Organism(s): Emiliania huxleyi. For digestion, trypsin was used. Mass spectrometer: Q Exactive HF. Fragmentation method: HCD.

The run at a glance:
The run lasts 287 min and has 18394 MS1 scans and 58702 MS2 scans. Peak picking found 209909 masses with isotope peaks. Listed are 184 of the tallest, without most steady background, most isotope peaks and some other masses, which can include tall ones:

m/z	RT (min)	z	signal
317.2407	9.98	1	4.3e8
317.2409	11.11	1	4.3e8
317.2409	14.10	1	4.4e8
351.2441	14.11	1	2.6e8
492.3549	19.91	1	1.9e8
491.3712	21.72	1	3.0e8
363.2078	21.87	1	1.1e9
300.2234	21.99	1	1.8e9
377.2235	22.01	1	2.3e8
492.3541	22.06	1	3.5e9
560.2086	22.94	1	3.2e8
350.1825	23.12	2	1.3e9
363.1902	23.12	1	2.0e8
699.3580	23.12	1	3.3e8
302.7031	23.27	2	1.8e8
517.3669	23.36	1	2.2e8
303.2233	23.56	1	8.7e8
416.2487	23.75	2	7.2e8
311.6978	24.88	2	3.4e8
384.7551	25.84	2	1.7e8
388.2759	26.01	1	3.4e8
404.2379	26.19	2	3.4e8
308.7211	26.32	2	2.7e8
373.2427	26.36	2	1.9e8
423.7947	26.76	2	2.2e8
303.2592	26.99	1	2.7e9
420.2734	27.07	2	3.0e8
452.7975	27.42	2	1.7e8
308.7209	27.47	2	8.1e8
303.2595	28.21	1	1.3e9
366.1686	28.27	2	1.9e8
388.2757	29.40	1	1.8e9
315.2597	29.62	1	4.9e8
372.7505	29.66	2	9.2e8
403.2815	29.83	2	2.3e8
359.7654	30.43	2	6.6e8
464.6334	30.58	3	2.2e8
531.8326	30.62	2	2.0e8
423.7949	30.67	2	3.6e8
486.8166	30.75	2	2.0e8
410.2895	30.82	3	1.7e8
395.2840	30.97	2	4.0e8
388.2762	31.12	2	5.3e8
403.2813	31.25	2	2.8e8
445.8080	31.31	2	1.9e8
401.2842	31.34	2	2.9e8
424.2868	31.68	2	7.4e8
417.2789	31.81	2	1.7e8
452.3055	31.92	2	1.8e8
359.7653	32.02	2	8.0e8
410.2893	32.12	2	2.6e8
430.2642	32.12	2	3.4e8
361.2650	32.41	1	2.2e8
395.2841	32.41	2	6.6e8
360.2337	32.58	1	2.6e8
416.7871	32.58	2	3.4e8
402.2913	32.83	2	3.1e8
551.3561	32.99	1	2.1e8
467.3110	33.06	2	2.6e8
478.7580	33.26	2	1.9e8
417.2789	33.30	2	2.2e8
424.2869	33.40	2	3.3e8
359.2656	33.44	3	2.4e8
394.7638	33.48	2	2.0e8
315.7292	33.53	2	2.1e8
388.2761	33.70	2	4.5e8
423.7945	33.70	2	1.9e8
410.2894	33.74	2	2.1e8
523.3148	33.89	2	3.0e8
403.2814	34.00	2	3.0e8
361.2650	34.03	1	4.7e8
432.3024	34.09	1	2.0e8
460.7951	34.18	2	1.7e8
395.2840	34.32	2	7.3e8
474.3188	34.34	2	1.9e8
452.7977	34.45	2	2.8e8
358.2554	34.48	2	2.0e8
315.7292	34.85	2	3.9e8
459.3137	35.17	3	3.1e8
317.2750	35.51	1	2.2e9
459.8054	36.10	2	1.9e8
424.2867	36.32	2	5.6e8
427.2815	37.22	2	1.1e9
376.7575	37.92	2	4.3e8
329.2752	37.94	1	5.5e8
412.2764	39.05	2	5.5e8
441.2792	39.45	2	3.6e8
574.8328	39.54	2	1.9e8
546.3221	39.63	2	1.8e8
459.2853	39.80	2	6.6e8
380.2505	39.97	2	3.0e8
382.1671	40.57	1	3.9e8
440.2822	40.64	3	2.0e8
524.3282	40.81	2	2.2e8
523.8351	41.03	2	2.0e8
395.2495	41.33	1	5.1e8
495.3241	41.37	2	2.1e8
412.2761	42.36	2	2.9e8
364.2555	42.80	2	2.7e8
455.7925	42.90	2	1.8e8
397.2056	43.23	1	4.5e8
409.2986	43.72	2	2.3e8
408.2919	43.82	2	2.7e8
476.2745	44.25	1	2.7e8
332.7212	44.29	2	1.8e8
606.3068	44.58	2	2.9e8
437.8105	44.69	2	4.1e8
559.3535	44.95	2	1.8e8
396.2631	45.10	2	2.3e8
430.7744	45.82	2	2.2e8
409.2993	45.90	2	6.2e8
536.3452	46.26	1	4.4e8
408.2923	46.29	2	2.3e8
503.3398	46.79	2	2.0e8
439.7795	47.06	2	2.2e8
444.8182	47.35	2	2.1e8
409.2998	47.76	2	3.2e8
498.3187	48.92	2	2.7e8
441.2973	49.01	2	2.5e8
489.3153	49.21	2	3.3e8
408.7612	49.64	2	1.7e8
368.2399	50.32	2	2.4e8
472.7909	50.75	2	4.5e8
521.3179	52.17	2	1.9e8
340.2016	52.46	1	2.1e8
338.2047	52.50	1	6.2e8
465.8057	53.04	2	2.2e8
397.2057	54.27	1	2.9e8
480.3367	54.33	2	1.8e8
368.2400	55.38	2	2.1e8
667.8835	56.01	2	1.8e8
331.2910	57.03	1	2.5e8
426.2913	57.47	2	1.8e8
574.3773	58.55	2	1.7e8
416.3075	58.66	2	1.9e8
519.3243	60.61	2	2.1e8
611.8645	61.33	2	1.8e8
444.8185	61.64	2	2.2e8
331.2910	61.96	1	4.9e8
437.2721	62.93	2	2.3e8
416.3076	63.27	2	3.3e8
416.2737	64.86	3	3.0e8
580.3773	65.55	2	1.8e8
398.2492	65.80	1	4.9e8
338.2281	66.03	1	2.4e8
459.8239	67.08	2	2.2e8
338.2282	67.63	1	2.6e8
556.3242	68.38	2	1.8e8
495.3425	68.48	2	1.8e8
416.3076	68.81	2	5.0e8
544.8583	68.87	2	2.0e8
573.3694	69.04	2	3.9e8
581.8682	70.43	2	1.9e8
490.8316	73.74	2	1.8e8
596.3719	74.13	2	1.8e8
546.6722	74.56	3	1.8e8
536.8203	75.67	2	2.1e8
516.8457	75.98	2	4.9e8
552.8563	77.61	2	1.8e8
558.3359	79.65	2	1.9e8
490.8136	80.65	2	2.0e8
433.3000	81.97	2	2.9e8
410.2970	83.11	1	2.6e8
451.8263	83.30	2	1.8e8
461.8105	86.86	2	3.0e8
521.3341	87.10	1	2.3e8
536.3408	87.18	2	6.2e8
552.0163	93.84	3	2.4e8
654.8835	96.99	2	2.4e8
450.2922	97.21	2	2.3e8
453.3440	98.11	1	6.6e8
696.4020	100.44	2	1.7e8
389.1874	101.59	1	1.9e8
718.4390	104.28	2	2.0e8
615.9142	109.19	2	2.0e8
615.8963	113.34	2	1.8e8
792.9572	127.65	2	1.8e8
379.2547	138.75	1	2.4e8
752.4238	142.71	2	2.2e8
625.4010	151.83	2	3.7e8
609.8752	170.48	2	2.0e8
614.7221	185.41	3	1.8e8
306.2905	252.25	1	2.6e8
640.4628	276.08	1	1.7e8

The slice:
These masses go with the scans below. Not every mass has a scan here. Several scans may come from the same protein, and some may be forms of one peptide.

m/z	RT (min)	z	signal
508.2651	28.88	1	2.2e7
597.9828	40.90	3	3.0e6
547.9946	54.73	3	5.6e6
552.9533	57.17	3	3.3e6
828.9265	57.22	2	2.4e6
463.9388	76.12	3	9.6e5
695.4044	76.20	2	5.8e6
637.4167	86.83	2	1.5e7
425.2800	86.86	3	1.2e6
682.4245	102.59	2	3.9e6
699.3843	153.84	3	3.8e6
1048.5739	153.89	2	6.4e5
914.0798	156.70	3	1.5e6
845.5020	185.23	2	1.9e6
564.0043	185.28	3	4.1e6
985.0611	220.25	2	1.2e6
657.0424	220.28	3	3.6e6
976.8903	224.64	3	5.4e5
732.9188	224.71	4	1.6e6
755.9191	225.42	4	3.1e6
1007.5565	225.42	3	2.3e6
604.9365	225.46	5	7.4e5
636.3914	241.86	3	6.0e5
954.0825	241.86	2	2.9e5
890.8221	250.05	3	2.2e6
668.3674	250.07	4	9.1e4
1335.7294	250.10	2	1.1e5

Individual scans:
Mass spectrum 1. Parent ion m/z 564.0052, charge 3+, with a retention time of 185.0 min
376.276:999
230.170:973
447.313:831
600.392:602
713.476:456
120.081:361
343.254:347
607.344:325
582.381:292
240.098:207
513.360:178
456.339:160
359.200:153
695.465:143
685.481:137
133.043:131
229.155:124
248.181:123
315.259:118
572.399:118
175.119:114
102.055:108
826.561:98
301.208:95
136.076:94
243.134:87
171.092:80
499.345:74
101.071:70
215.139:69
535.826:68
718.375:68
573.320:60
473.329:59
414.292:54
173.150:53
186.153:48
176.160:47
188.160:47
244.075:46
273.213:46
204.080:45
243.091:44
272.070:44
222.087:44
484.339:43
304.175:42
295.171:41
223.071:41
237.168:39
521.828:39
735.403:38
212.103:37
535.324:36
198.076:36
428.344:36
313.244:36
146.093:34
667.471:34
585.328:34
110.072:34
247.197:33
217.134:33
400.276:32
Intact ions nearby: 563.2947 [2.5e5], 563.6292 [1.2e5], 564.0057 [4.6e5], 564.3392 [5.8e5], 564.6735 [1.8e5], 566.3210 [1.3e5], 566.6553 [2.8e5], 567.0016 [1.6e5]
Assignments: 376.276 (y1), 447.313 (y2), 607.344 (y3), 304.175 (y3(2+)), 735.403 (y4), 343.254 (b1), 456.339 (b2), 513.360 (b3), 600.392 (b4), 713.476 (b5), 826.561 (b6), 718.375 (y4-17), 582.381 (b4-18), 695.465 (b5-18), 315.259 (a1), 428.344 (a2), 572.399 (a4), 685.481 (a5), 215.139 (int LE-28), 243.134 (int LE), 101.071 (imm Q), 102.055 (imm E), 133.043 (imm C(cam)), 230.170 (cleaved tag)
Assignment: [TMT6plex]-LIGSLLEQC[Carbamidomethyl]AK[TMT6plex]
Probability correct: 0.99
Other contenders: none found

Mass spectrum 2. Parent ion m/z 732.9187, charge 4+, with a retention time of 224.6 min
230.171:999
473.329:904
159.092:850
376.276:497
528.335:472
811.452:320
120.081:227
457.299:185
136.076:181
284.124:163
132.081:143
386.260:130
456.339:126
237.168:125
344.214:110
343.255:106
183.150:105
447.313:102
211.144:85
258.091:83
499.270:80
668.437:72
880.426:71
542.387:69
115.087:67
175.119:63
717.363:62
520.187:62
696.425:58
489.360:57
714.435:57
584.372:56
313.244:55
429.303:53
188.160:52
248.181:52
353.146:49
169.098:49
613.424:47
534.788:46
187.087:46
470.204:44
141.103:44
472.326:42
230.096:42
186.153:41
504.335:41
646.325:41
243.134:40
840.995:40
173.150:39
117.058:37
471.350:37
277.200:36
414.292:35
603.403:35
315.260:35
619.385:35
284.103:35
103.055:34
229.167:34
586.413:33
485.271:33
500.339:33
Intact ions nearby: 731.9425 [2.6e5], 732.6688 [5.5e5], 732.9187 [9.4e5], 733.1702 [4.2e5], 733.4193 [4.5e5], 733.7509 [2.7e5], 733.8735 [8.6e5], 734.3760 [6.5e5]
Assignments: 376.276 (y1), 473.329 (y2), 237.168 (y2(2+)), 586.413 (y3), 344.214 (b1), 457.299 (b2), 528.335 (b3), 696.425 (b5), 811.452 (b6), 840.995 (b12(2+)), 429.303 (a2), 500.339 (a3), 141.103 (int AP-28), 169.098 (int AP), 183.150 (int LP-28), 211.144 (int LP), 230.096 (int PC[Carbamidomethyl]-28), 258.091 (int PC[Carbamidomethyl]), 284.124 (int PAD), 470.204 (int PADW), 471.350 (int LK[TMT6plex]), 520.187 (int PC[Carbamidomethyl]FD), 542.387 (int ALK[TMT6plex]), 613.424 (int AALK[TMT6plex]), 120.081 (imm F), 159.092 (imm W), 230.171 (cleaved tag)
Assignment: [TMT6plex]-NLAPADWAAALK[TMT6plex]PC[Carbamidomethyl]FDAALPK[TMT6plex] with an M+1 precursor
Probability correct: 0.90
Other contenders: none found

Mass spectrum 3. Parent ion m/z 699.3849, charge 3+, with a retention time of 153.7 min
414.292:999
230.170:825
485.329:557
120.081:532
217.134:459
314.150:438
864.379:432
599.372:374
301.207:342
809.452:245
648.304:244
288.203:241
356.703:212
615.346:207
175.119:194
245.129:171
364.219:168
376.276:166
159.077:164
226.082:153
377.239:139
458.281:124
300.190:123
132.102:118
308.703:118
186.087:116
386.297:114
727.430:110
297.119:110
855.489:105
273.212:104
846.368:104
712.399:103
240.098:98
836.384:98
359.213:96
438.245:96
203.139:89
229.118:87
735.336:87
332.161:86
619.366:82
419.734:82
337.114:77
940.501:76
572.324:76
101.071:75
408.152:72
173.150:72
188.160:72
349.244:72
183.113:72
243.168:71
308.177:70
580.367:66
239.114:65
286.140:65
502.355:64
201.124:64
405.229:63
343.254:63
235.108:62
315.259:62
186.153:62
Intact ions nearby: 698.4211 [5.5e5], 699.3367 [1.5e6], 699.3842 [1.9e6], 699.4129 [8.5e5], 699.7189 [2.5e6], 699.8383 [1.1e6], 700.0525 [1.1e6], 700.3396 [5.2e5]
Assignments: 175.119 (y1), 288.203 (y2), 615.346 (y5), 308.177 (y5(2+)), 712.399 (y6), 356.703 (y6(2+)), 809.452 (y7), 405.229 (y7(2+)), 301.207 (b1), 414.292 (b2), 485.329 (b3), 599.372 (b4), 727.430 (b5), 855.489 (b6), 273.212 (a1), 386.297 (a2), 186.087 (int AN), 201.124 (int VE-28), 217.134 (int FP-28), 229.118 (int VE), 245.129 (int FP), 286.140 (int VEG), 101.071 (imm Q), 120.081 (imm F), 230.170 (cleaved tag)
Assignment: [TMT6plex]-AIANQQVEGFPPPTELR
Probability correct: 0.99
Other contenders: none found

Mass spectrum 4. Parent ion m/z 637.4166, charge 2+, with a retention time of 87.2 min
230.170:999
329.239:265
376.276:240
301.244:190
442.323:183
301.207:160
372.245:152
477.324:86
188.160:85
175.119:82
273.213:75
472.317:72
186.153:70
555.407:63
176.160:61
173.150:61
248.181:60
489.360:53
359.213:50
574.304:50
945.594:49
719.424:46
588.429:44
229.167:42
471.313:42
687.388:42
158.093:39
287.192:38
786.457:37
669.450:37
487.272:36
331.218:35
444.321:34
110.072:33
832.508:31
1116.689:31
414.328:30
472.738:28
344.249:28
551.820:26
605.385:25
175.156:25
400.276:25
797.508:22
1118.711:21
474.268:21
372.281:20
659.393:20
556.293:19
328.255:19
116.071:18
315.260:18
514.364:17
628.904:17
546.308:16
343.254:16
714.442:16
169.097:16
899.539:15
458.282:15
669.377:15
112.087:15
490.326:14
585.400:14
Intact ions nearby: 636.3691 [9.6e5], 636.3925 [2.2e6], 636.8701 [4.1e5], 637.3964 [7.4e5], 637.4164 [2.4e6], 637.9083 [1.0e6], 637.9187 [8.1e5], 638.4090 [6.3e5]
Assignments: 376.276 (y1), 477.324 (y2), 605.385 (y3), 719.424 (y4), 832.508 (y5), 945.594 (y6), 329.239 (b1), 442.323 (b2), 555.407 (b3), 669.450 (b4), 797.508 (b5), 301.244 (a1), 414.328 (a2), 628.904 (p-17(2+)), 230.170 (cleaved tag)
Assignment: [TMT6plex]-VLLNQTK[TMT6plex]
Probability correct: 0.99
Other contenders: none found

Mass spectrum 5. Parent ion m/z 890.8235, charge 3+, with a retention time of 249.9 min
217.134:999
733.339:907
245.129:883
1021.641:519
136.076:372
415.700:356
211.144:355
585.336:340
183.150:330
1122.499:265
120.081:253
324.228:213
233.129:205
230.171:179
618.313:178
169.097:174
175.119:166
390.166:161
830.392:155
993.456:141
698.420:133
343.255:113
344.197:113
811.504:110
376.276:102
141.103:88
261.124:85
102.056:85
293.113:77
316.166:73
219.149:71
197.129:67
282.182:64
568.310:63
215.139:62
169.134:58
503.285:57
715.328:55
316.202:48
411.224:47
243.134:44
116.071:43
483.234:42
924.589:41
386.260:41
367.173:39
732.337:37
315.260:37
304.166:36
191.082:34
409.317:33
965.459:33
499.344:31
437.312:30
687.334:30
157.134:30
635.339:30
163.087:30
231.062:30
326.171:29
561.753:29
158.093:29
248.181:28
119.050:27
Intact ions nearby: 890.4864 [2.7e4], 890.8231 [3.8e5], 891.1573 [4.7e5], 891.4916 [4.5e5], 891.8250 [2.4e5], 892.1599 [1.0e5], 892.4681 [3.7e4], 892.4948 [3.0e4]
Assignments: 175.119 (y1), 585.336 (y5), 698.420 (y6), 811.504 (y7), 924.589 (y8), 1021.641 (y9), 343.255 (b1), 503.285 (b2), 618.313 (b3), 733.339 (b4), 830.392 (b5), 993.456 (b6), 1122.499 (b7), 158.093 (y1-17), 568.310 (y5-17), 715.328 (b4-18), 315.260 (a1), 965.459 (a6), 141.103 (int AP-28), 169.097 (int AP), 169.134 (int VP-28), 183.150 (int PL-28), 197.129 (int VP), 211.144 (int PL), 215.139 (int EI-28), 217.134 (int PF-28), 231.062 (int DD), 233.129 (int PY-28), 243.134 (int EI), 245.129 (int PF), 261.124 (int PY), 282.182 (int IAP), 293.113 (int YE), 316.166 (int APF), 324.228 (int PLL), 344.197 (int PFV), 390.166 (int PYE), 411.224 (int EIAP), 437.312 (int PLLL), 102.056 (imm E), 120.081 (imm F), 136.076 (imm Y), 230.171 (cleaved tag)
Assignment: [TMT6plex]-LC[Carbamidomethyl]DDPYEIAPFVPLLLPALER
Probability correct: 0.99
Other contenders: none found

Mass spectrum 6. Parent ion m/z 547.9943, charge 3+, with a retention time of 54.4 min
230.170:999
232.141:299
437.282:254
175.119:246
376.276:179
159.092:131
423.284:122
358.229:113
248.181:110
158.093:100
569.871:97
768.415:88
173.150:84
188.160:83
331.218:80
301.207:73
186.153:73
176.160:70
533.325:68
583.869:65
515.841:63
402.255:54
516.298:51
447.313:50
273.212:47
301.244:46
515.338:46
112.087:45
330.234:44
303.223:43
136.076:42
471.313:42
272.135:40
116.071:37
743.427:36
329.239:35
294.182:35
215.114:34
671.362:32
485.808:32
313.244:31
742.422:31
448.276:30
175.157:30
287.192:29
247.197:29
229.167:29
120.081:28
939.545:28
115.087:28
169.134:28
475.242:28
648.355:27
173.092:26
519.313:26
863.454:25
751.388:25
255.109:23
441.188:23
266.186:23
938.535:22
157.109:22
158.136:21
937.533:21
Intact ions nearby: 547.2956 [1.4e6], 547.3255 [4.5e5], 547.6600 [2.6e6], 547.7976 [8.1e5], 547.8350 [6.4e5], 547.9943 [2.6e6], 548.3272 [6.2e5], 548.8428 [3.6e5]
Assignments: 175.119 (y1), 475.242 (y3), 671.362 (y5), 768.415 (y6), 331.218 (b1), 402.255 (b2), 516.298 (b3), 437.282 (b4(2+)), 485.808 (b5(2+)), 583.869 (b7(2+)), 157.109 (y1-18), 158.093 (y1-17), 272.135 (y2-17), 751.388 (y6-17), 303.223 (a1), 294.182 (int PPV), 112.087 (imm R-17), 159.092 (imm W), 230.170 (cleaved tag)
Assignment: [TMT6plex]-TANK[TMT6plex]PPVWNR with an M+1 precursor
Probability correct: 0.99
Other contenders: none found

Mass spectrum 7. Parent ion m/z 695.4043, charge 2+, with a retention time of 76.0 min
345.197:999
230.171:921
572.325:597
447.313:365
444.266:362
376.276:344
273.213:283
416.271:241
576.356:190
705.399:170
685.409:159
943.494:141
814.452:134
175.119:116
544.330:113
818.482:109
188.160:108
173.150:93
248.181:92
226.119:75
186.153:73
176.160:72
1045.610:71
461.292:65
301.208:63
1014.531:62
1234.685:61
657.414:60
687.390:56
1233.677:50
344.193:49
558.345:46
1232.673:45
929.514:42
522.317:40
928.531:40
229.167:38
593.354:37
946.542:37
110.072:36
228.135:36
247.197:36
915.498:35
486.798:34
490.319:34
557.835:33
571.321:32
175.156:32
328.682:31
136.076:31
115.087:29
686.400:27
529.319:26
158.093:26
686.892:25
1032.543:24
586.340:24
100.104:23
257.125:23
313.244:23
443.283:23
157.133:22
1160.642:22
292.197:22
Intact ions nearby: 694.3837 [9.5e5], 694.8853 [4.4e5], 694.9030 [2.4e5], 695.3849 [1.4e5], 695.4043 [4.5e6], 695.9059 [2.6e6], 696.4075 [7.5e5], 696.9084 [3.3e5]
Assignments: 376.276 (y1), 447.313 (y2), 576.356 (y3), 705.399 (y4), 818.482 (y5), 946.542 (y6), 1045.610 (y7), 345.197 (b1), 444.266 (b2), 572.325 (b3), 685.409 (b4), 814.452 (b5), 943.494 (b6), 1014.531 (b7), 558.345 (y3-18), 687.390 (y4-18), 344.193 (y4-18(2+)), 928.531 (y6-18), 929.514 (y6-17), 416.271 (a2), 544.330 (a3), 657.414 (a4), 915.498 (a6), 686.400 (p-18(2+)), 686.892 (p-17(2+)), 228.135 (int VQ), 230.171 (cleaved tag)
Assignment: [TMT6plex]-DVQIEEAK[TMT6plex]
Probability correct: 0.99
Other contenders: none found

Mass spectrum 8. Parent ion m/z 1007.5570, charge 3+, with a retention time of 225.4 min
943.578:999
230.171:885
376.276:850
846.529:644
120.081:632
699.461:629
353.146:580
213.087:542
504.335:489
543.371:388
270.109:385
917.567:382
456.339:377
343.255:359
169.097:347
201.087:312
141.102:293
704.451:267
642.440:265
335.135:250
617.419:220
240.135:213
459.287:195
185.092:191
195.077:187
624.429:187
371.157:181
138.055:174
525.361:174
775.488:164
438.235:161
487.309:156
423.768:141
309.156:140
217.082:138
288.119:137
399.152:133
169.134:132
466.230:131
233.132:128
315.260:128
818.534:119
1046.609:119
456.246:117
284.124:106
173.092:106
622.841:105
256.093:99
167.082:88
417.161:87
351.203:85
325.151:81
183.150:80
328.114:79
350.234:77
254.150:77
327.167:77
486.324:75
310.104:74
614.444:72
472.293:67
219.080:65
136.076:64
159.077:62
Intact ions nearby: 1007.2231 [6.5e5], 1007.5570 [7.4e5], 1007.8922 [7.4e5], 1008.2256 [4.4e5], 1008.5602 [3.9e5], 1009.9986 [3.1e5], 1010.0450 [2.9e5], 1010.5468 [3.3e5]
Assignments: 376.276 (y1), 504.335 (y2), 617.419 (y3), 704.451 (y4), 775.488 (y5), 423.768 (y6(2+)), 943.578 (y7), 472.293 (y7(2+)), 343.255 (b1), 456.339 (b2), 543.371 (b3), 642.440 (b4), 699.461 (b5), 846.529 (b6), 917.567 (b7), 1046.609 (b8), 486.324 (y2-18), 487.309 (y2-17), 525.361 (b3-18), 624.429 (b4-18), 315.260 (a1), 614.444 (a4), 818.534 (a6), 141.102 (int PA-28), 159.077 (int GT), 169.097 (int PA), 173.092 (int AE-28), 185.092 (int PD-28), 201.087 (int AE), 213.087 (int PD), 217.082 (int TD), 219.080 (int AM[Oxidation]), 240.135 (int PAA), 270.109 (int PDG), 288.119 (int TDA), 327.167 (int PAAS), 371.157 (int PDGT), 417.161 (int AETD), 120.081 (imm F), 230.171 (cleaved tag)
Assignment: [TMT6plex]-LLSVGFAETDAM[Oxidation]LPDGTLPAASLQK[TMT6plex] with an M+1 precursor
Probability correct: 0.98
Other contenders: none found

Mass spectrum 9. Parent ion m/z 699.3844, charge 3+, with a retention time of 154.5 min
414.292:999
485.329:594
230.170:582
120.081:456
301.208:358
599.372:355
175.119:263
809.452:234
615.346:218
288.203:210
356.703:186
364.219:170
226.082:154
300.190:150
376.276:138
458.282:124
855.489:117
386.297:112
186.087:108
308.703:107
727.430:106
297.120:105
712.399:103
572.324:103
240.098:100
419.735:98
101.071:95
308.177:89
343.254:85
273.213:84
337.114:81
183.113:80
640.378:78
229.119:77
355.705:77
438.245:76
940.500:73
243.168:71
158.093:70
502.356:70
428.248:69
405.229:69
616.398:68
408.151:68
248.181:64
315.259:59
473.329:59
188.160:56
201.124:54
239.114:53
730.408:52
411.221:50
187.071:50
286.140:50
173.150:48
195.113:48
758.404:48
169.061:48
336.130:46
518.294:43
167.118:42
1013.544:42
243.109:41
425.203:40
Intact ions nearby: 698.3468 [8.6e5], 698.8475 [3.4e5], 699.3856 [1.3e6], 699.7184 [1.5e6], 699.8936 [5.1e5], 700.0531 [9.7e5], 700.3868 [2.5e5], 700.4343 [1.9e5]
Same precursor as scan 3. Shared peaks include that scan's y1, y2, y5, y5(2+), y6, y6(2+), y7 and y7(2+).
Assignments: 175.119 (y1), 288.203 (y2), 518.294 (y4), 615.346 (y5), 308.177 (y5(2+)), 712.399 (y6), 356.703 (y6(2+)), 809.452 (y7), 405.229 (y7(2+)), 1013.544 (y9), 301.208 (b1), 414.292 (b2), 485.329 (b3), 599.372 (b4), 727.430 (b5), 855.489 (b6), 158.093 (y1-17), 273.213 (a1), 386.297 (a2), 167.118 (int PP-28), 169.061 (int EG-18), 186.087 (int AN), 187.071 (int EG), 195.113 (int PP), 201.124 (int VE-28), 229.119 (int VE), 243.109 (int NQ), 286.140 (int VEG), 425.203 (int PPTE), 101.071 (imm Q), 120.081 (imm F), 230.170 (cleaved tag)
Assignment: [TMT6plex]-AIANQQVEGFPPPTELR
Probability correct: 0.99
Other contenders: none found

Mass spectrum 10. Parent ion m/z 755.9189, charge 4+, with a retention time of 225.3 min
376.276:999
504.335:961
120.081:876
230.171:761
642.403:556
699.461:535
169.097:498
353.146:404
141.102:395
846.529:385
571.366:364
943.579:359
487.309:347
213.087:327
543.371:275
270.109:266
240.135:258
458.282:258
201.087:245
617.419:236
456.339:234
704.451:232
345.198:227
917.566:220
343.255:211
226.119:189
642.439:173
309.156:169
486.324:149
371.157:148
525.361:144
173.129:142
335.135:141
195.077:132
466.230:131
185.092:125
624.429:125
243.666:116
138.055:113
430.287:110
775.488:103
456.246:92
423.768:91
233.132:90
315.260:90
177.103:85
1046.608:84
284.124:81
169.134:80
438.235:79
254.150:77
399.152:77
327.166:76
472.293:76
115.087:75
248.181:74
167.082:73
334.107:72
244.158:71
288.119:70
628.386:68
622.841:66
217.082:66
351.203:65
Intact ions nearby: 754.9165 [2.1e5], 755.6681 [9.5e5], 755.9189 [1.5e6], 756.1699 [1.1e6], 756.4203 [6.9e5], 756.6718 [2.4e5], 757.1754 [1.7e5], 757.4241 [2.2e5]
Assignments: 376.276 (y1), 504.335 (y2), 617.419 (y3), 704.451 (y4), 775.488 (y5), 423.768 (y6(2+)), 943.579 (y7), 472.293 (y7(2+)), 343.255 (b1), 456.339 (b2), 543.371 (b3), 642.439 (b4), 699.461 (b5), 846.529 (b6), 917.566 (b7), 1046.608 (b8), 486.324 (y2-18), 487.309 (y2-17), 244.158 (y2-17(2+)), 525.361 (b3-18), 624.429 (b4-18), 315.260 (a1), 141.102 (int PA-28), 169.097 (int PA), 185.092 (int PD-28), 201.087 (int AE), 213.087 (int PD), 217.082 (int TD), 240.135 (int PAA), 270.109 (int PDG), 288.119 (int TDA), 327.166 (int PAAS), 334.107 (int DAM[Oxidation]), 371.157 (int PDGT), 120.081 (imm F), 230.171 (cleaved tag)
Assignment: [TMT6plex]-LLSVGFAETDAM[Oxidation]LPDGTLPAASLQK[TMT6plex] with an M+1 precursor
Probability correct: 0.95
Other contenders: none found

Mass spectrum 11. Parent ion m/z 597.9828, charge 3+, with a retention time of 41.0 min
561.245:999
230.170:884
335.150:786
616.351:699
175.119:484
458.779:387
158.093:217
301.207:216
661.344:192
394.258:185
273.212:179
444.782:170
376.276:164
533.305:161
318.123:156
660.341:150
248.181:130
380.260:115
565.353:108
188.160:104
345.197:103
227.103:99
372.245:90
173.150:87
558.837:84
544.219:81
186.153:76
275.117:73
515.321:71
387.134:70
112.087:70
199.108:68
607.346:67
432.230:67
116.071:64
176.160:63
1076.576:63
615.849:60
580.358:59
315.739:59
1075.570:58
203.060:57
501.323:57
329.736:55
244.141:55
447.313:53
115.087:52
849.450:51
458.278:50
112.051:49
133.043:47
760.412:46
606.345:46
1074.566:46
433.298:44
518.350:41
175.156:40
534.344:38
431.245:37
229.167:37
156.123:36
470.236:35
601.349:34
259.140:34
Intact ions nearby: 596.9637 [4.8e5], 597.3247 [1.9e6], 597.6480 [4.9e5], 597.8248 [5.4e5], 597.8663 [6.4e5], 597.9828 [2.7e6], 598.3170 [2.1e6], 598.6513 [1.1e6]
Assignments: 175.119 (y1), 335.150 (y2), 561.245 (y4), 301.207 (b1), 329.736 (b2(2+)), 394.258 (b3(2+)), 458.779 (b4(2+)), 515.321 (b5(2+)), 558.837 (b6(2+)), 616.351 (b7(2+)), 158.093 (y1-17), 318.123 (y2-17), 544.219 (y4-17), 607.346 (b7-18(2+)), 273.212 (a1), 199.108 (int PE-28), 227.103 (int PE), 387.134 (int PEC[Carbamidomethyl]), 112.087 (imm R-17), 133.043 (imm C(cam)), 230.170 (cleaved tag)
Assignment: [TMT6plex]-AK[TMT6plex]EEISDPEC[Carbamidomethyl]R
Probability correct: 0.99
Other contenders: none found

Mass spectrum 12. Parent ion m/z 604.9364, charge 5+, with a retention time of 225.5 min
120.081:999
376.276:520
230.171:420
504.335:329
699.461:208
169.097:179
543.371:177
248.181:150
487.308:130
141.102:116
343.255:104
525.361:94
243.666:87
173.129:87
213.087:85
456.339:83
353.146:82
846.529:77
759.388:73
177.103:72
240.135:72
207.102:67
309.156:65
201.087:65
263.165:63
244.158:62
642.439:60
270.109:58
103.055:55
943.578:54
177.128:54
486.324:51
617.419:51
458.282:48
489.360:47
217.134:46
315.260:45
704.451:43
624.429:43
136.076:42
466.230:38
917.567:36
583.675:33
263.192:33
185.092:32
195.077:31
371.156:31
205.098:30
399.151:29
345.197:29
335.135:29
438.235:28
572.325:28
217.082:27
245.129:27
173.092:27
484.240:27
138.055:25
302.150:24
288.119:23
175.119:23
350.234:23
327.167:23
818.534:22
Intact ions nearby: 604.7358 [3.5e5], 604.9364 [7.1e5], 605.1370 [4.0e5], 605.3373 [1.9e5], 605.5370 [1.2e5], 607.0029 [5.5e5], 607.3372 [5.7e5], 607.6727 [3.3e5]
Assignments: 376.276 (y1), 504.335 (y2), 617.419 (y3), 704.451 (y4), 943.578 (y7), 343.255 (b1), 456.339 (b2), 543.371 (b3), 642.439 (b4), 699.461 (b5), 846.529 (b6), 917.567 (b7), 486.324 (y2-18), 487.308 (y2-17), 244.158 (y2-17(2+)), 525.361 (b3-18), 624.429 (b4-18), 315.260 (a1), 818.534 (a6), 141.102 (int PA-28), 169.097 (int PA), 173.092 (int AE-28), 177.103 (int GF-28), 185.092 (int PD-28), 201.087 (int AE), 205.098 (int GF), 213.087 (int PD), 217.082 (int TD), 240.135 (int PAA), 270.109 (int PDG), 288.119 (int TDA), 327.167 (int PAAS), 371.156 (int PDGT), 484.240 (int PDGTL), 120.081 (imm F), 230.171 (cleaved tag)
Assignment: [TMT6plex]-LLSVGFAETDAM[Oxidation]LPDGTLPAASLQK[TMT6plex] with an M+1 precursor
Probability correct: 0.95
Other contenders: none found

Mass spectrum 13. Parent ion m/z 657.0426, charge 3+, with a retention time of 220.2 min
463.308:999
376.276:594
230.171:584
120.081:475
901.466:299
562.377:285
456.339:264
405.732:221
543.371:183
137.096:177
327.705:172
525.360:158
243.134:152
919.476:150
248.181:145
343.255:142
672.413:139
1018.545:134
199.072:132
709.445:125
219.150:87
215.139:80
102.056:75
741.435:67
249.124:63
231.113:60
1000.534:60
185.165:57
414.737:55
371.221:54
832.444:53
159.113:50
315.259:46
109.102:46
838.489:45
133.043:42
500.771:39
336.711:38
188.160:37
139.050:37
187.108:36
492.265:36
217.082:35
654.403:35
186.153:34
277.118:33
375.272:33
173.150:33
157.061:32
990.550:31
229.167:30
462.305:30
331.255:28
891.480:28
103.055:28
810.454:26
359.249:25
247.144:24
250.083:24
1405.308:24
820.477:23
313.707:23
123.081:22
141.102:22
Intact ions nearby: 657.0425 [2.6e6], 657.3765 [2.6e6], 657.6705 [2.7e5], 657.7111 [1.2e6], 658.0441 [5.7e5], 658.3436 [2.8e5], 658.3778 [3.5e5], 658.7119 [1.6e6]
Assignments: 376.276 (y1), 463.308 (y2), 562.377 (y3), 709.445 (y4), 838.489 (y5), 343.255 (b1), 456.339 (b2), 543.371 (b3), 672.413 (b4), 832.444 (b5), 919.476 (b6), 1018.545 (b7), 359.249 (y1-17), 820.477 (y5-18), 525.360 (b3-18), 654.403 (b4-18), 901.466 (b6-18), 1000.534 (b7-18), 315.259 (a1), 891.480 (a6), 990.550 (a7), 159.113 (int SV-28), 187.108 (int SV), 199.072 (int SE-18), 215.139 (int IE-28), 217.082 (int SE), 219.150 (int FV-28), 243.134 (int IE), 247.144 (int FV), 249.124 (int EF-28), 277.118 (int EF), 102.056 (imm E), 120.081 (imm F), 133.043 (imm C(cam)), 230.171 (cleaved tag)
Assignment: [TMT6plex]-LLSEC[Carbamidomethyl]SVIEFVSK[TMT6plex]
Probability correct: 0.99
Other contenders: none found

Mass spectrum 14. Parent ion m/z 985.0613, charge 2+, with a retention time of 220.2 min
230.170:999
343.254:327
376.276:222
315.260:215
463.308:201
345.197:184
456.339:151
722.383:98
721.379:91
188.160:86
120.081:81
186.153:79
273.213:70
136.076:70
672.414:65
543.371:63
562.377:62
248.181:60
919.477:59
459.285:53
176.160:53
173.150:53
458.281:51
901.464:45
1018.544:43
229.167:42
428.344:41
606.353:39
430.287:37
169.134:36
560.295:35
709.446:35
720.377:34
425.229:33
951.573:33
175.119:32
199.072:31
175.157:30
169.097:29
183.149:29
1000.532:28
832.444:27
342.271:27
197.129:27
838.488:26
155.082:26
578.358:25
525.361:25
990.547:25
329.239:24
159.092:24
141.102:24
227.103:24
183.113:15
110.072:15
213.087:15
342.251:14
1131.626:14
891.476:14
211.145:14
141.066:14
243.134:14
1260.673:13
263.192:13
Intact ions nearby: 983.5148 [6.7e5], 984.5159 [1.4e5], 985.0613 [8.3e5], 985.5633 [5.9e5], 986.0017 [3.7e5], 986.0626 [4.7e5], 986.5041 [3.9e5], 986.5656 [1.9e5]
The same neutral mass as scan 13, in a different charge state and at about the same time. Shared peaks include scan 13's b5, b6, b7, y1, y2, y3, y4 and y5.
Assignments: 376.276 (y1), 463.308 (y2), 562.377 (y3), 709.446 (y4), 838.488 (y5), 951.573 (y6), 343.254 (b1), 456.339 (b2), 543.371 (b3), 672.414 (b4), 832.444 (b5), 919.477 (b6), 1018.544 (b7), 1131.626 (b8), 1260.673 (b9), 525.361 (b3-18), 901.464 (b6-18), 1000.532 (b7-18), 315.260 (a1), 428.344 (a2), 891.476 (a6), 990.547 (a7), 120.081 (imm F), 230.170 (cleaved tag)
Assignment: [TMT6plex]-LLSEC[Carbamidomethyl]SVIEFVSK[TMT6plex]
Probability correct: 0.99
Other contenders: none found

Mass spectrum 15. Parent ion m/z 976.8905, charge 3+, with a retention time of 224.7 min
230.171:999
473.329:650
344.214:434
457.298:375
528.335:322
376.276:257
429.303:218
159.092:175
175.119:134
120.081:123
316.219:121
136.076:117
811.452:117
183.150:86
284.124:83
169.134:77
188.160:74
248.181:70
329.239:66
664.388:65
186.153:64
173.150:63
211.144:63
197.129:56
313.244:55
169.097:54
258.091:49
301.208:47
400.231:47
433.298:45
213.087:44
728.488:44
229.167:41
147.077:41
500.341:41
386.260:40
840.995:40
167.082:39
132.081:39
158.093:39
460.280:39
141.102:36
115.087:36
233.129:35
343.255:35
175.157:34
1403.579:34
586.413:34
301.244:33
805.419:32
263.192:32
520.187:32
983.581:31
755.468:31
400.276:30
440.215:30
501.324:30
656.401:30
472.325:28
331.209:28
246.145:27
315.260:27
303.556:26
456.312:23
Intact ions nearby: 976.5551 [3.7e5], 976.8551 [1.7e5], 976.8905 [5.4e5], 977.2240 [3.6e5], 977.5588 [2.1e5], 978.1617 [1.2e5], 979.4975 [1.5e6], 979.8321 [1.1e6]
Assignments: 376.276 (y1), 473.329 (y2), 586.413 (y3), 728.488 (y5), 344.214 (b1), 457.298 (b2), 528.335 (b3), 811.452 (b6), 840.995 (b12(2+)), 316.219 (a1), 429.303 (a2), 500.341 (a3), 141.102 (int AP-28), 169.097 (int AP), 183.150 (int LP-28), 211.144 (int LP), 258.091 (int PC[Carbamidomethyl]), 284.124 (int PAD), 520.187 (int PC[Carbamidomethyl]FD), 120.081 (imm F), 159.092 (imm W), 230.171 (cleaved tag)
Assignment: [TMT6plex]-NLAPADWAAALK[TMT6plex]PC[Carbamidomethyl]FDAALPK[TMT6plex] with an M+1 precursor
Probability correct: 0.90
Other contenders: none found

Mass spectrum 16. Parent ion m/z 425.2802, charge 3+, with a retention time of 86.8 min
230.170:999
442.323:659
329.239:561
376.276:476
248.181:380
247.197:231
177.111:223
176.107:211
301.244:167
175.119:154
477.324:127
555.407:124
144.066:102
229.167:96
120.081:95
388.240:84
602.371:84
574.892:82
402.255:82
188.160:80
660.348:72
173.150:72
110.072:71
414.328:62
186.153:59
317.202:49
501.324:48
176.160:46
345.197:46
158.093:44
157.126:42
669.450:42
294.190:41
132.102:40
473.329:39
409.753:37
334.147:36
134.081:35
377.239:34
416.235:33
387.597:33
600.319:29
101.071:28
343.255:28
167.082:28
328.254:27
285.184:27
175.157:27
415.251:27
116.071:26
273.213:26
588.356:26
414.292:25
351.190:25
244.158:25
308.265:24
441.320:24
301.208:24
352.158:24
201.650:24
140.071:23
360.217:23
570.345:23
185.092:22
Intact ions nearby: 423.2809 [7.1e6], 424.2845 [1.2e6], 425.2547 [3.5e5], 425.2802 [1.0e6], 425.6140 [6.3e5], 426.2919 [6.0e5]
Same neutral mass as scan 4, at another charge and at about the same time. The peaks in common include that scan's b1, b2, b3, b4, y1 and y2.
Assignments: 376.276 (y1), 477.324 (y2), 360.217 (y4(2+)), 329.239 (b1), 442.323 (b2), 555.407 (b3), 669.450 (b4), 588.356 (y3-17), 294.190 (y3-18(2+)), 301.244 (a1), 414.328 (a2), 101.071 (imm Q), 230.170 (cleaved tag)
Assignment: [TMT6plex]-VLLNQTK[TMT6plex]
Probability correct: 0.98
Other contenders: none found

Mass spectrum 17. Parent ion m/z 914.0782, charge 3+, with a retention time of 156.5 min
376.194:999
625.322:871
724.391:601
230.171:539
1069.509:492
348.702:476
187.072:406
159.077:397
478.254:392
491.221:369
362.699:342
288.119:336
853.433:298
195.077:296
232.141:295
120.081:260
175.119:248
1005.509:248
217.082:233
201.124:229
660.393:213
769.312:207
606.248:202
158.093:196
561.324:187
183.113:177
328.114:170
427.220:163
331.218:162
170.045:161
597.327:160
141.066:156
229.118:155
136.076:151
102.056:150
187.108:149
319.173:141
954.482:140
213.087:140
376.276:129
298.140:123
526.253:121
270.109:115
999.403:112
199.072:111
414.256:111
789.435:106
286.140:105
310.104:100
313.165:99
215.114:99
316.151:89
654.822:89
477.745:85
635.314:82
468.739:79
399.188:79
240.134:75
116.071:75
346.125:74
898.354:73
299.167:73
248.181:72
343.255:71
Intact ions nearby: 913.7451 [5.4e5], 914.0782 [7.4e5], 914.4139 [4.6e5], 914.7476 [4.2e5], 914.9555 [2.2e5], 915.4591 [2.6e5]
Assignments: 175.119 (y1), 232.141 (y2), 319.173 (y3), 376.194 (y4), 491.221 (y5), 606.248 (y6), 769.312 (y7), 898.354 (y8), 999.403 (y9), 331.218 (b1), 478.254 (b2), 625.322 (b3), 724.391 (b4), 853.433 (b5), 954.482 (b6), 1069.509 (b7), 158.093 (y1-17), 215.114 (y2-17), 414.256 (b2-64), 561.324 (b3-64), 660.393 (b4-64), 789.435 (b5-64), 1005.509 (b7-64), 597.327 (a3), 141.066 (int TG-18), 159.077 (int TG), 183.113 (int VT-18), 187.072 (int GE), 199.072 (int TD-18), 201.124 (int VT), 217.082 (int TD), 229.118 (int VE), 270.109 (int TGE-18), 286.140 (int GEV), 288.119 (int TGE), 298.140 (int TDV-18), 316.151 (int TDV), 328.114 (int ETD-18), 346.125 (int ETD), 102.056 (imm E), 120.081 (imm F), 136.076 (imm Y), 230.171 (cleaved tag)
Assignment: [TMT6plex]-TM[Oxidation]FVETDVTGEVADTEYDDGSGR with an M+1 precursor
Probability correct: 0.99
Other contenders: none found

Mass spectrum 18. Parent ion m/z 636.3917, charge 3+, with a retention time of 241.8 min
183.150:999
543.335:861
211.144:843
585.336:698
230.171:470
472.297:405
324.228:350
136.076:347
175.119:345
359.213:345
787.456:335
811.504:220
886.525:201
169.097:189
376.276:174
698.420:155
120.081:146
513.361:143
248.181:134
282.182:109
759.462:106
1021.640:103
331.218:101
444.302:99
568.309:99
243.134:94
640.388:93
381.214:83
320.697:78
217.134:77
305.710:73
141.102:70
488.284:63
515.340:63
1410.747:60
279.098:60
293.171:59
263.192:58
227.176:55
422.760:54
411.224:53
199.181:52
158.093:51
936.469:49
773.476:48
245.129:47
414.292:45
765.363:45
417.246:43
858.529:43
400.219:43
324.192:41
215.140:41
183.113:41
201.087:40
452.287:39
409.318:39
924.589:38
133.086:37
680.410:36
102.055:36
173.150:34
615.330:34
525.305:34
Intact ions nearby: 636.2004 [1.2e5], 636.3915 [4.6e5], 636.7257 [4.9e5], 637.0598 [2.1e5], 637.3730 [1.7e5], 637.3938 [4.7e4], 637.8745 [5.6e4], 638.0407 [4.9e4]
Compared with scan 5, this peptide measures about 763.30 Da lighter. The peaks in common include scan 5's y1, y5, y6, y7, y8 and y9. Shifted by that mass: that scan's b7 to 359.213 (b1 here).
Assignments: 175.119 (y1), 417.246 (y3), 488.284 (y4), 585.336 (y5), 293.171 (y5(2+)), 698.420 (y6), 811.504 (y7), 924.589 (y8), 1021.640 (y9), 359.213 (b1), 472.297 (b2), 543.335 (b3), 640.388 (b4), 787.456 (b5), 886.525 (b6), 158.093 (y1-17), 400.219 (y3-17), 568.309 (y5-17), 680.410 (y6-18), 331.218 (a1), 444.302 (a2), 515.340 (a3), 759.462 (a5), 858.529 (a6), 141.102 (int AP-28), 169.097 (int AP), 183.150 (int PL-28), 199.181 (int LL-28), 211.144 (int PL), 215.140 (int LE-28), 217.134 (int PF-28), 227.176 (int LL), 243.134 (int LE), 245.129 (int PF), 282.182 (int IAP), 324.228 (int PLL), 411.224 (int PALE), 102.055 (imm E), 120.081 (imm F), 230.171 (cleaved tag)
Assignment: [TMT6plex]-EIAPFVPLLLPALER
Probability correct: 0.99
Other contenders: none found

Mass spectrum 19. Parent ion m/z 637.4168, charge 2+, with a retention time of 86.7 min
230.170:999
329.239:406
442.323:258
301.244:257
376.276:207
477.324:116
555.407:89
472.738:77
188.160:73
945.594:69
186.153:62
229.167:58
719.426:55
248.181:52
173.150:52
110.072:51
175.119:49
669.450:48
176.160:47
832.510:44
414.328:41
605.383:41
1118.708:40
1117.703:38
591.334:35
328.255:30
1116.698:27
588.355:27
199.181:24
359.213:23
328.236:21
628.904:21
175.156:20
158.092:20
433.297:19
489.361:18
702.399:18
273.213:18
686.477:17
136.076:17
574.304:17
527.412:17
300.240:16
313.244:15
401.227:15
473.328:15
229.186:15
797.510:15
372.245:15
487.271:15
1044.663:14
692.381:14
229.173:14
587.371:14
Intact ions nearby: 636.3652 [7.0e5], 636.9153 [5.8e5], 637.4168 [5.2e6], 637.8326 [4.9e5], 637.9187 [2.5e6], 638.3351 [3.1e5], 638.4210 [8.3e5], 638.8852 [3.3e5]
The same neutral mass as scan 16, at another charge and at about the same time. Shared peaks include scan 16's b1, b2, b3, b4, y1 and y2.
Assignments: 376.276 (y1), 477.324 (y2), 605.383 (y3), 719.426 (y4), 832.510 (y5), 945.594 (y6), 329.239 (b1), 442.323 (b2), 555.407 (b3), 669.450 (b4), 797.510 (b5), 587.371 (y3-18), 588.355 (y3-17), 702.399 (y4-17), 301.244 (a1), 414.328 (a2), 527.412 (a3), 628.904 (p-17(2+)), 230.170 (cleaved tag)
Assignment: [TMT6plex]-VLLNQTK[TMT6plex]
Probability correct: 0.99
Other contenders: none found

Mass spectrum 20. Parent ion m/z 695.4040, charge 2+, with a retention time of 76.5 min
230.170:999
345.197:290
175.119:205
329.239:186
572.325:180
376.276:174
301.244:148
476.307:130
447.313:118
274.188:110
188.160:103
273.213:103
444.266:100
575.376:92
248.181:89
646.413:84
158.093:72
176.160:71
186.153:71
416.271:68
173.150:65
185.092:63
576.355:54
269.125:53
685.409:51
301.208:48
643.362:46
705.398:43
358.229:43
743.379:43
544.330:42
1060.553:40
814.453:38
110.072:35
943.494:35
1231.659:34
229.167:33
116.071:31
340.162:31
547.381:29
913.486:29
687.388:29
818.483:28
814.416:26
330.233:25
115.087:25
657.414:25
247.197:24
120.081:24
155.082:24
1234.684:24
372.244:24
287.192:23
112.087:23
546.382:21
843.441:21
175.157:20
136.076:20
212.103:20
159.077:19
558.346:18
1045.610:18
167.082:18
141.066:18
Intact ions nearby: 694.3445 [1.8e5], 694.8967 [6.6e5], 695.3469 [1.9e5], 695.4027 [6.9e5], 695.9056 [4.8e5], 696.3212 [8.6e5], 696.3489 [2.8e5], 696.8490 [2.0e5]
The same precursor as scan 7. The peaks in common include that scan's b5, b6, y1, y2, y3, y4, y5 and y7.
Assignments: 376.276 (y1), 447.313 (y2), 576.355 (y3), 705.398 (y4), 818.483 (y5), 1045.610 (y7), 345.197 (b1), 444.266 (b2), 572.325 (b3), 685.409 (b4), 814.453 (b5), 943.494 (b6), 558.346 (y3-18), 687.388 (y4-18), 416.271 (a2), 544.330 (a3), 657.414 (a4), 230.170 (cleaved tag)
Assignment: [TMT6plex]-DVQIEEAK[TMT6plex]
Probability correct: 0.99
Other contenders: none found

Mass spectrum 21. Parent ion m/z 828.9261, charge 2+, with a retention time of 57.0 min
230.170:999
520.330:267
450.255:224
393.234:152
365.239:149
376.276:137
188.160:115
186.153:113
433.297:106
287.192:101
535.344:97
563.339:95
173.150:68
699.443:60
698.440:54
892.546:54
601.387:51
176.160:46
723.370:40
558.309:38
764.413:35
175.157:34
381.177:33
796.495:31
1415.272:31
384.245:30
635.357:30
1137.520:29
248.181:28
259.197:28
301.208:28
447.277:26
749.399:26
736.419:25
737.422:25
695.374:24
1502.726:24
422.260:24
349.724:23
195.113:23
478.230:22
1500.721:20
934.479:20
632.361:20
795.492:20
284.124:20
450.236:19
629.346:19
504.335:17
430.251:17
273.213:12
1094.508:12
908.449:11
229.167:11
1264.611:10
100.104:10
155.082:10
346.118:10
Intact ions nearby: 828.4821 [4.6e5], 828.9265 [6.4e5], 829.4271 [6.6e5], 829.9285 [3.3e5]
Assignments: 376.276 (y1), 433.297 (y2), 520.330 (y3), 635.357 (y4), 749.399 (y5), 934.479 (y7), 1094.508 (y8), 1264.611 (y10), 393.234 (b1), 450.255 (b2), 563.339 (b3), 723.370 (b4), 908.449 (b6), 1137.520 (b8), 365.239 (a1), 422.260 (a2), 535.344 (a3), 695.374 (a4), 346.118 (int C[Carbamidomethyl]GQ), 230.170 (cleaved tag)
Assignment: [TMT6plex]-YGLC[Carbamidomethyl]GQNDSGK[TMT6plex]
Probability correct: 0.99
Other contenders: none found
Probable co-eluting peptide: [TMT6plex]-GPPPGEPPPPAGK[TMT6plex]/2 at m/z 828.48, with 384.245 (b2), 504.335 (y3), 601.387 (y4), 698.440 (y5), 764.413 (b6), 795.492 (y6), 892.546 (y7)

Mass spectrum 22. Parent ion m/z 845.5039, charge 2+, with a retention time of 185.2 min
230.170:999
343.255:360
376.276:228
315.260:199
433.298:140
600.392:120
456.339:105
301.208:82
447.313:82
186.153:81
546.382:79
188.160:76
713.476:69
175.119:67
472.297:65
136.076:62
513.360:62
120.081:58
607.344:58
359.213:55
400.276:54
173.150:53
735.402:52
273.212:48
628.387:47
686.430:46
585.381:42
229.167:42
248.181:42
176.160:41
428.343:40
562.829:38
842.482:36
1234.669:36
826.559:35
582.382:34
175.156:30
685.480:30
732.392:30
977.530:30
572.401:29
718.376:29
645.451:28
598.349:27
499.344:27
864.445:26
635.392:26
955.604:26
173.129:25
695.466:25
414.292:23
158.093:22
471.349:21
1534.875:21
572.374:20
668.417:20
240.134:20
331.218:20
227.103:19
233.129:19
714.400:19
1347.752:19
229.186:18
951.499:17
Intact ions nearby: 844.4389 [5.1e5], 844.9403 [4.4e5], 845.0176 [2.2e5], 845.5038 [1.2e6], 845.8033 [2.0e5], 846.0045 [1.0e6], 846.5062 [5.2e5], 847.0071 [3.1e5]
The same neutral mass as scan 1, in a different charge state and at about the same time. Shared peaks include that scan's b3, b4, b5, b6, y1, y2, y3 and y4.
Assignments: 376.276 (y1), 447.313 (y2), 607.344 (y3), 735.402 (y4), 864.445 (y5), 977.530 (y6), 1234.669 (y9), 1347.752 (y10), 343.255 (b1), 456.339 (b2), 513.360 (b3), 600.392 (b4), 713.476 (b5), 826.559 (b6), 955.604 (b7), 718.376 (y4-17), 582.382 (b4-18), 695.466 (b5-18), 315.260 (a1), 428.343 (a2), 572.401 (a4), 685.480 (a5), 230.170 (cleaved tag)
Assignment: [TMT6plex]-LIGSLLEQC[Carbamidomethyl]AK[TMT6plex]
Probability correct: 0.99
Other contenders: none found

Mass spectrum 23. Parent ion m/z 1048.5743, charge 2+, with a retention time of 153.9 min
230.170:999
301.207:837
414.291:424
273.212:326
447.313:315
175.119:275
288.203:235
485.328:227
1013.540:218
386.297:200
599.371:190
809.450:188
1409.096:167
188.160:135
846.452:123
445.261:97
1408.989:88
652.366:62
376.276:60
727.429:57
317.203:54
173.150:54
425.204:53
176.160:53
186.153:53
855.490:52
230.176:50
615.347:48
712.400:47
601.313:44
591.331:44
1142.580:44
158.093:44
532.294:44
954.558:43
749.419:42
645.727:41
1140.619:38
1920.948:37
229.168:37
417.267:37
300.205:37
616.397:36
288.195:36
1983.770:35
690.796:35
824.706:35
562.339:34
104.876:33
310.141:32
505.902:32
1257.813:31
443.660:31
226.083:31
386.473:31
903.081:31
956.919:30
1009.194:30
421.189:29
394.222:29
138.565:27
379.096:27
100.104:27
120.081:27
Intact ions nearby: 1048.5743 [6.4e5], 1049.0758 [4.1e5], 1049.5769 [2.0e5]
The same neutral mass as scan 3, at another charge and at about the same time. Recurring here: scan 3's b4, b5, b6, y1, y2, y5, y6 and y7.
Assignments: 175.119 (y1), 288.203 (y2), 615.347 (y5), 712.400 (y6), 809.450 (y7), 1013.540 (y9), 1142.580 (y10), 301.207 (b1), 414.291 (b2), 485.328 (b3), 599.371 (b4), 727.429 (b5), 855.490 (b6), 954.558 (b7), 1140.619 (b9), 158.093 (y1-17), 273.212 (a1), 386.297 (a2), 425.204 (int PPTE), 120.081 (imm F), 230.170 (cleaved tag)
Assignment: [TMT6plex]-AIANQQVEGFPPPTELR
Probability correct: 0.99
Other contenders: none found

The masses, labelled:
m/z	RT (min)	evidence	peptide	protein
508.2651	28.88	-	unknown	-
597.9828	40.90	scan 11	[TMT6plex]-AK[TMT6plex]EEISDPEC[Carbamidomethyl]R	ABC transporter domain-containing protein (A0A7S3W9T2)
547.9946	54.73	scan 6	[TMT6plex]-TANK[TMT6plex]PPVWNR with an M+1 precursor	ABC transporter domain-containing protein (A0A7S3W9T2)
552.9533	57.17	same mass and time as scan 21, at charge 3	[TMT6plex]-YGLC[Carbamidomethyl]GQNDSGK[TMT6plex]	ABC transporter domain-containing protein (A0A7S3W9T2)
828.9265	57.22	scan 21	[TMT6plex]-YGLC[Carbamidomethyl]GQNDSGK[TMT6plex]	ABC transporter domain-containing protein (A0A7S3W9T2)
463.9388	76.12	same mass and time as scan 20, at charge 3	[TMT6plex]-DVQIEEAK[TMT6plex]	ABC transporter domain-containing protein (A0A7S3W9T2)
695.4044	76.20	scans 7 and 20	[TMT6plex]-DVQIEEAK[TMT6plex]	ABC transporter domain-containing protein (A0A7S3W9T2)
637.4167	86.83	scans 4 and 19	[TMT6plex]-VLLNQTK[TMT6plex]	ABC transporter domain-containing protein (A0A7S3W9T2)
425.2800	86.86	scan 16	[TMT6plex]-VLLNQTK[TMT6plex]	ABC transporter domain-containing protein (A0A7S3W9T2)
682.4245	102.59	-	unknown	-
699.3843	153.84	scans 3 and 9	[TMT6plex]-AIANQQVEGFPPPTELR	ABC transporter domain-containing protein (A0A7S3W9T2)
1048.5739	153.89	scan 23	[TMT6plex]-AIANQQVEGFPPPTELR	ABC transporter domain-containing protein (A0A7S3W9T2)
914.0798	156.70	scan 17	[TMT6plex]-TM[Oxidation]FVETDVTGEVADTEYDDGSGR with an M+1 precursor	ABC transporter domain-containing protein (A0A7S3W9T2)
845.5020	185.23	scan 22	[TMT6plex]-LIGSLLEQC[Carbamidomethyl]AK[TMT6plex]	ABC transporter domain-containing protein (A0A7S3W9T2)
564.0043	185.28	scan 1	[TMT6plex]-LIGSLLEQC[Carbamidomethyl]AK[TMT6plex]	ABC transporter domain-containing protein (A0A7S3W9T2)
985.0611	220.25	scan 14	[TMT6plex]-LLSEC[Carbamidomethyl]SVIEFVSK[TMT6plex]	ABC transporter domain-containing protein (A0A7S3W9T2)
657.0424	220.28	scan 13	[TMT6plex]-LLSEC[Carbamidomethyl]SVIEFVSK[TMT6plex]	ABC transporter domain-containing protein (A0A7S3W9T2)
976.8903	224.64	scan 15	[TMT6plex]-NLAPADWAAALK[TMT6plex]PC[Carbamidomethyl]FDAALPK[TMT6plex] with an M+1 precursor	ABC transporter domain-containing protein (A0A7S3W9T2)
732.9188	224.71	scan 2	[TMT6plex]-NLAPADWAAALK[TMT6plex]PC[Carbamidomethyl]FDAALPK[TMT6plex] with an M+1 precursor	ABC transporter domain-containing protein (A0A7S3W9T2)
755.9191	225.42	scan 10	[TMT6plex]-LLSVGFAETDAM[Oxidation]LPDGTLPAASLQK[TMT6plex] with an M+1 precursor	ABC transporter domain-containing protein (A0A7S3W9T2)
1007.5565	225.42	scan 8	[TMT6plex]-LLSVGFAETDAM[Oxidation]LPDGTLPAASLQK[TMT6plex] with an M+1 precursor	ABC transporter domain-containing protein (A0A7S3W9T2)
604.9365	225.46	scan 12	[TMT6plex]-LLSVGFAETDAM[Oxidation]LPDGTLPAASLQK[TMT6plex] with an M+1 precursor	ABC transporter domain-containing protein (A0A7S3W9T2)
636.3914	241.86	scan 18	[TMT6plex]-EIAPFVPLLLPALER	ABC transporter domain-containing protein (A0A7S3W9T2)
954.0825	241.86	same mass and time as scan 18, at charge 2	[TMT6plex]-EIAPFVPLLLPALER	ABC transporter domain-containing protein (A0A7S3W9T2)
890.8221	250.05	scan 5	[TMT6plex]-LC[Carbamidomethyl]DDPYEIAPFVPLLLPALER	ABC transporter domain-containing protein (A0A7S3W9T2)
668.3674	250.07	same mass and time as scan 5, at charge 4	[TMT6plex]-LC[Carbamidomethyl]DDPYEIAPFVPLLLPALER	ABC transporter domain-containing protein (A0A7S3W9T2)
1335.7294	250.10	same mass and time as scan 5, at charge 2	[TMT6plex]-LC[Carbamidomethyl]DDPYEIAPFVPLLLPALER	ABC transporter domain-containing protein (A0A7S3W9T2)

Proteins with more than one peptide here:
- Scans 1, 2, 3, 4, 5, 6, 7, 8, 9, 10, 11, 12, 13, 14, 15, 16, 17, 18, 19, 20, 21, 22 and 23: 13 peptides of ABC transporter domain-containing protein (EHUX00137_LOCUS14760, A0A7S3W9T2). These scans cover residues 287-318, 331-340, 377-397, 403-421, 443-449, 458-468, 474-526 and 544-568 of its 1012 residues.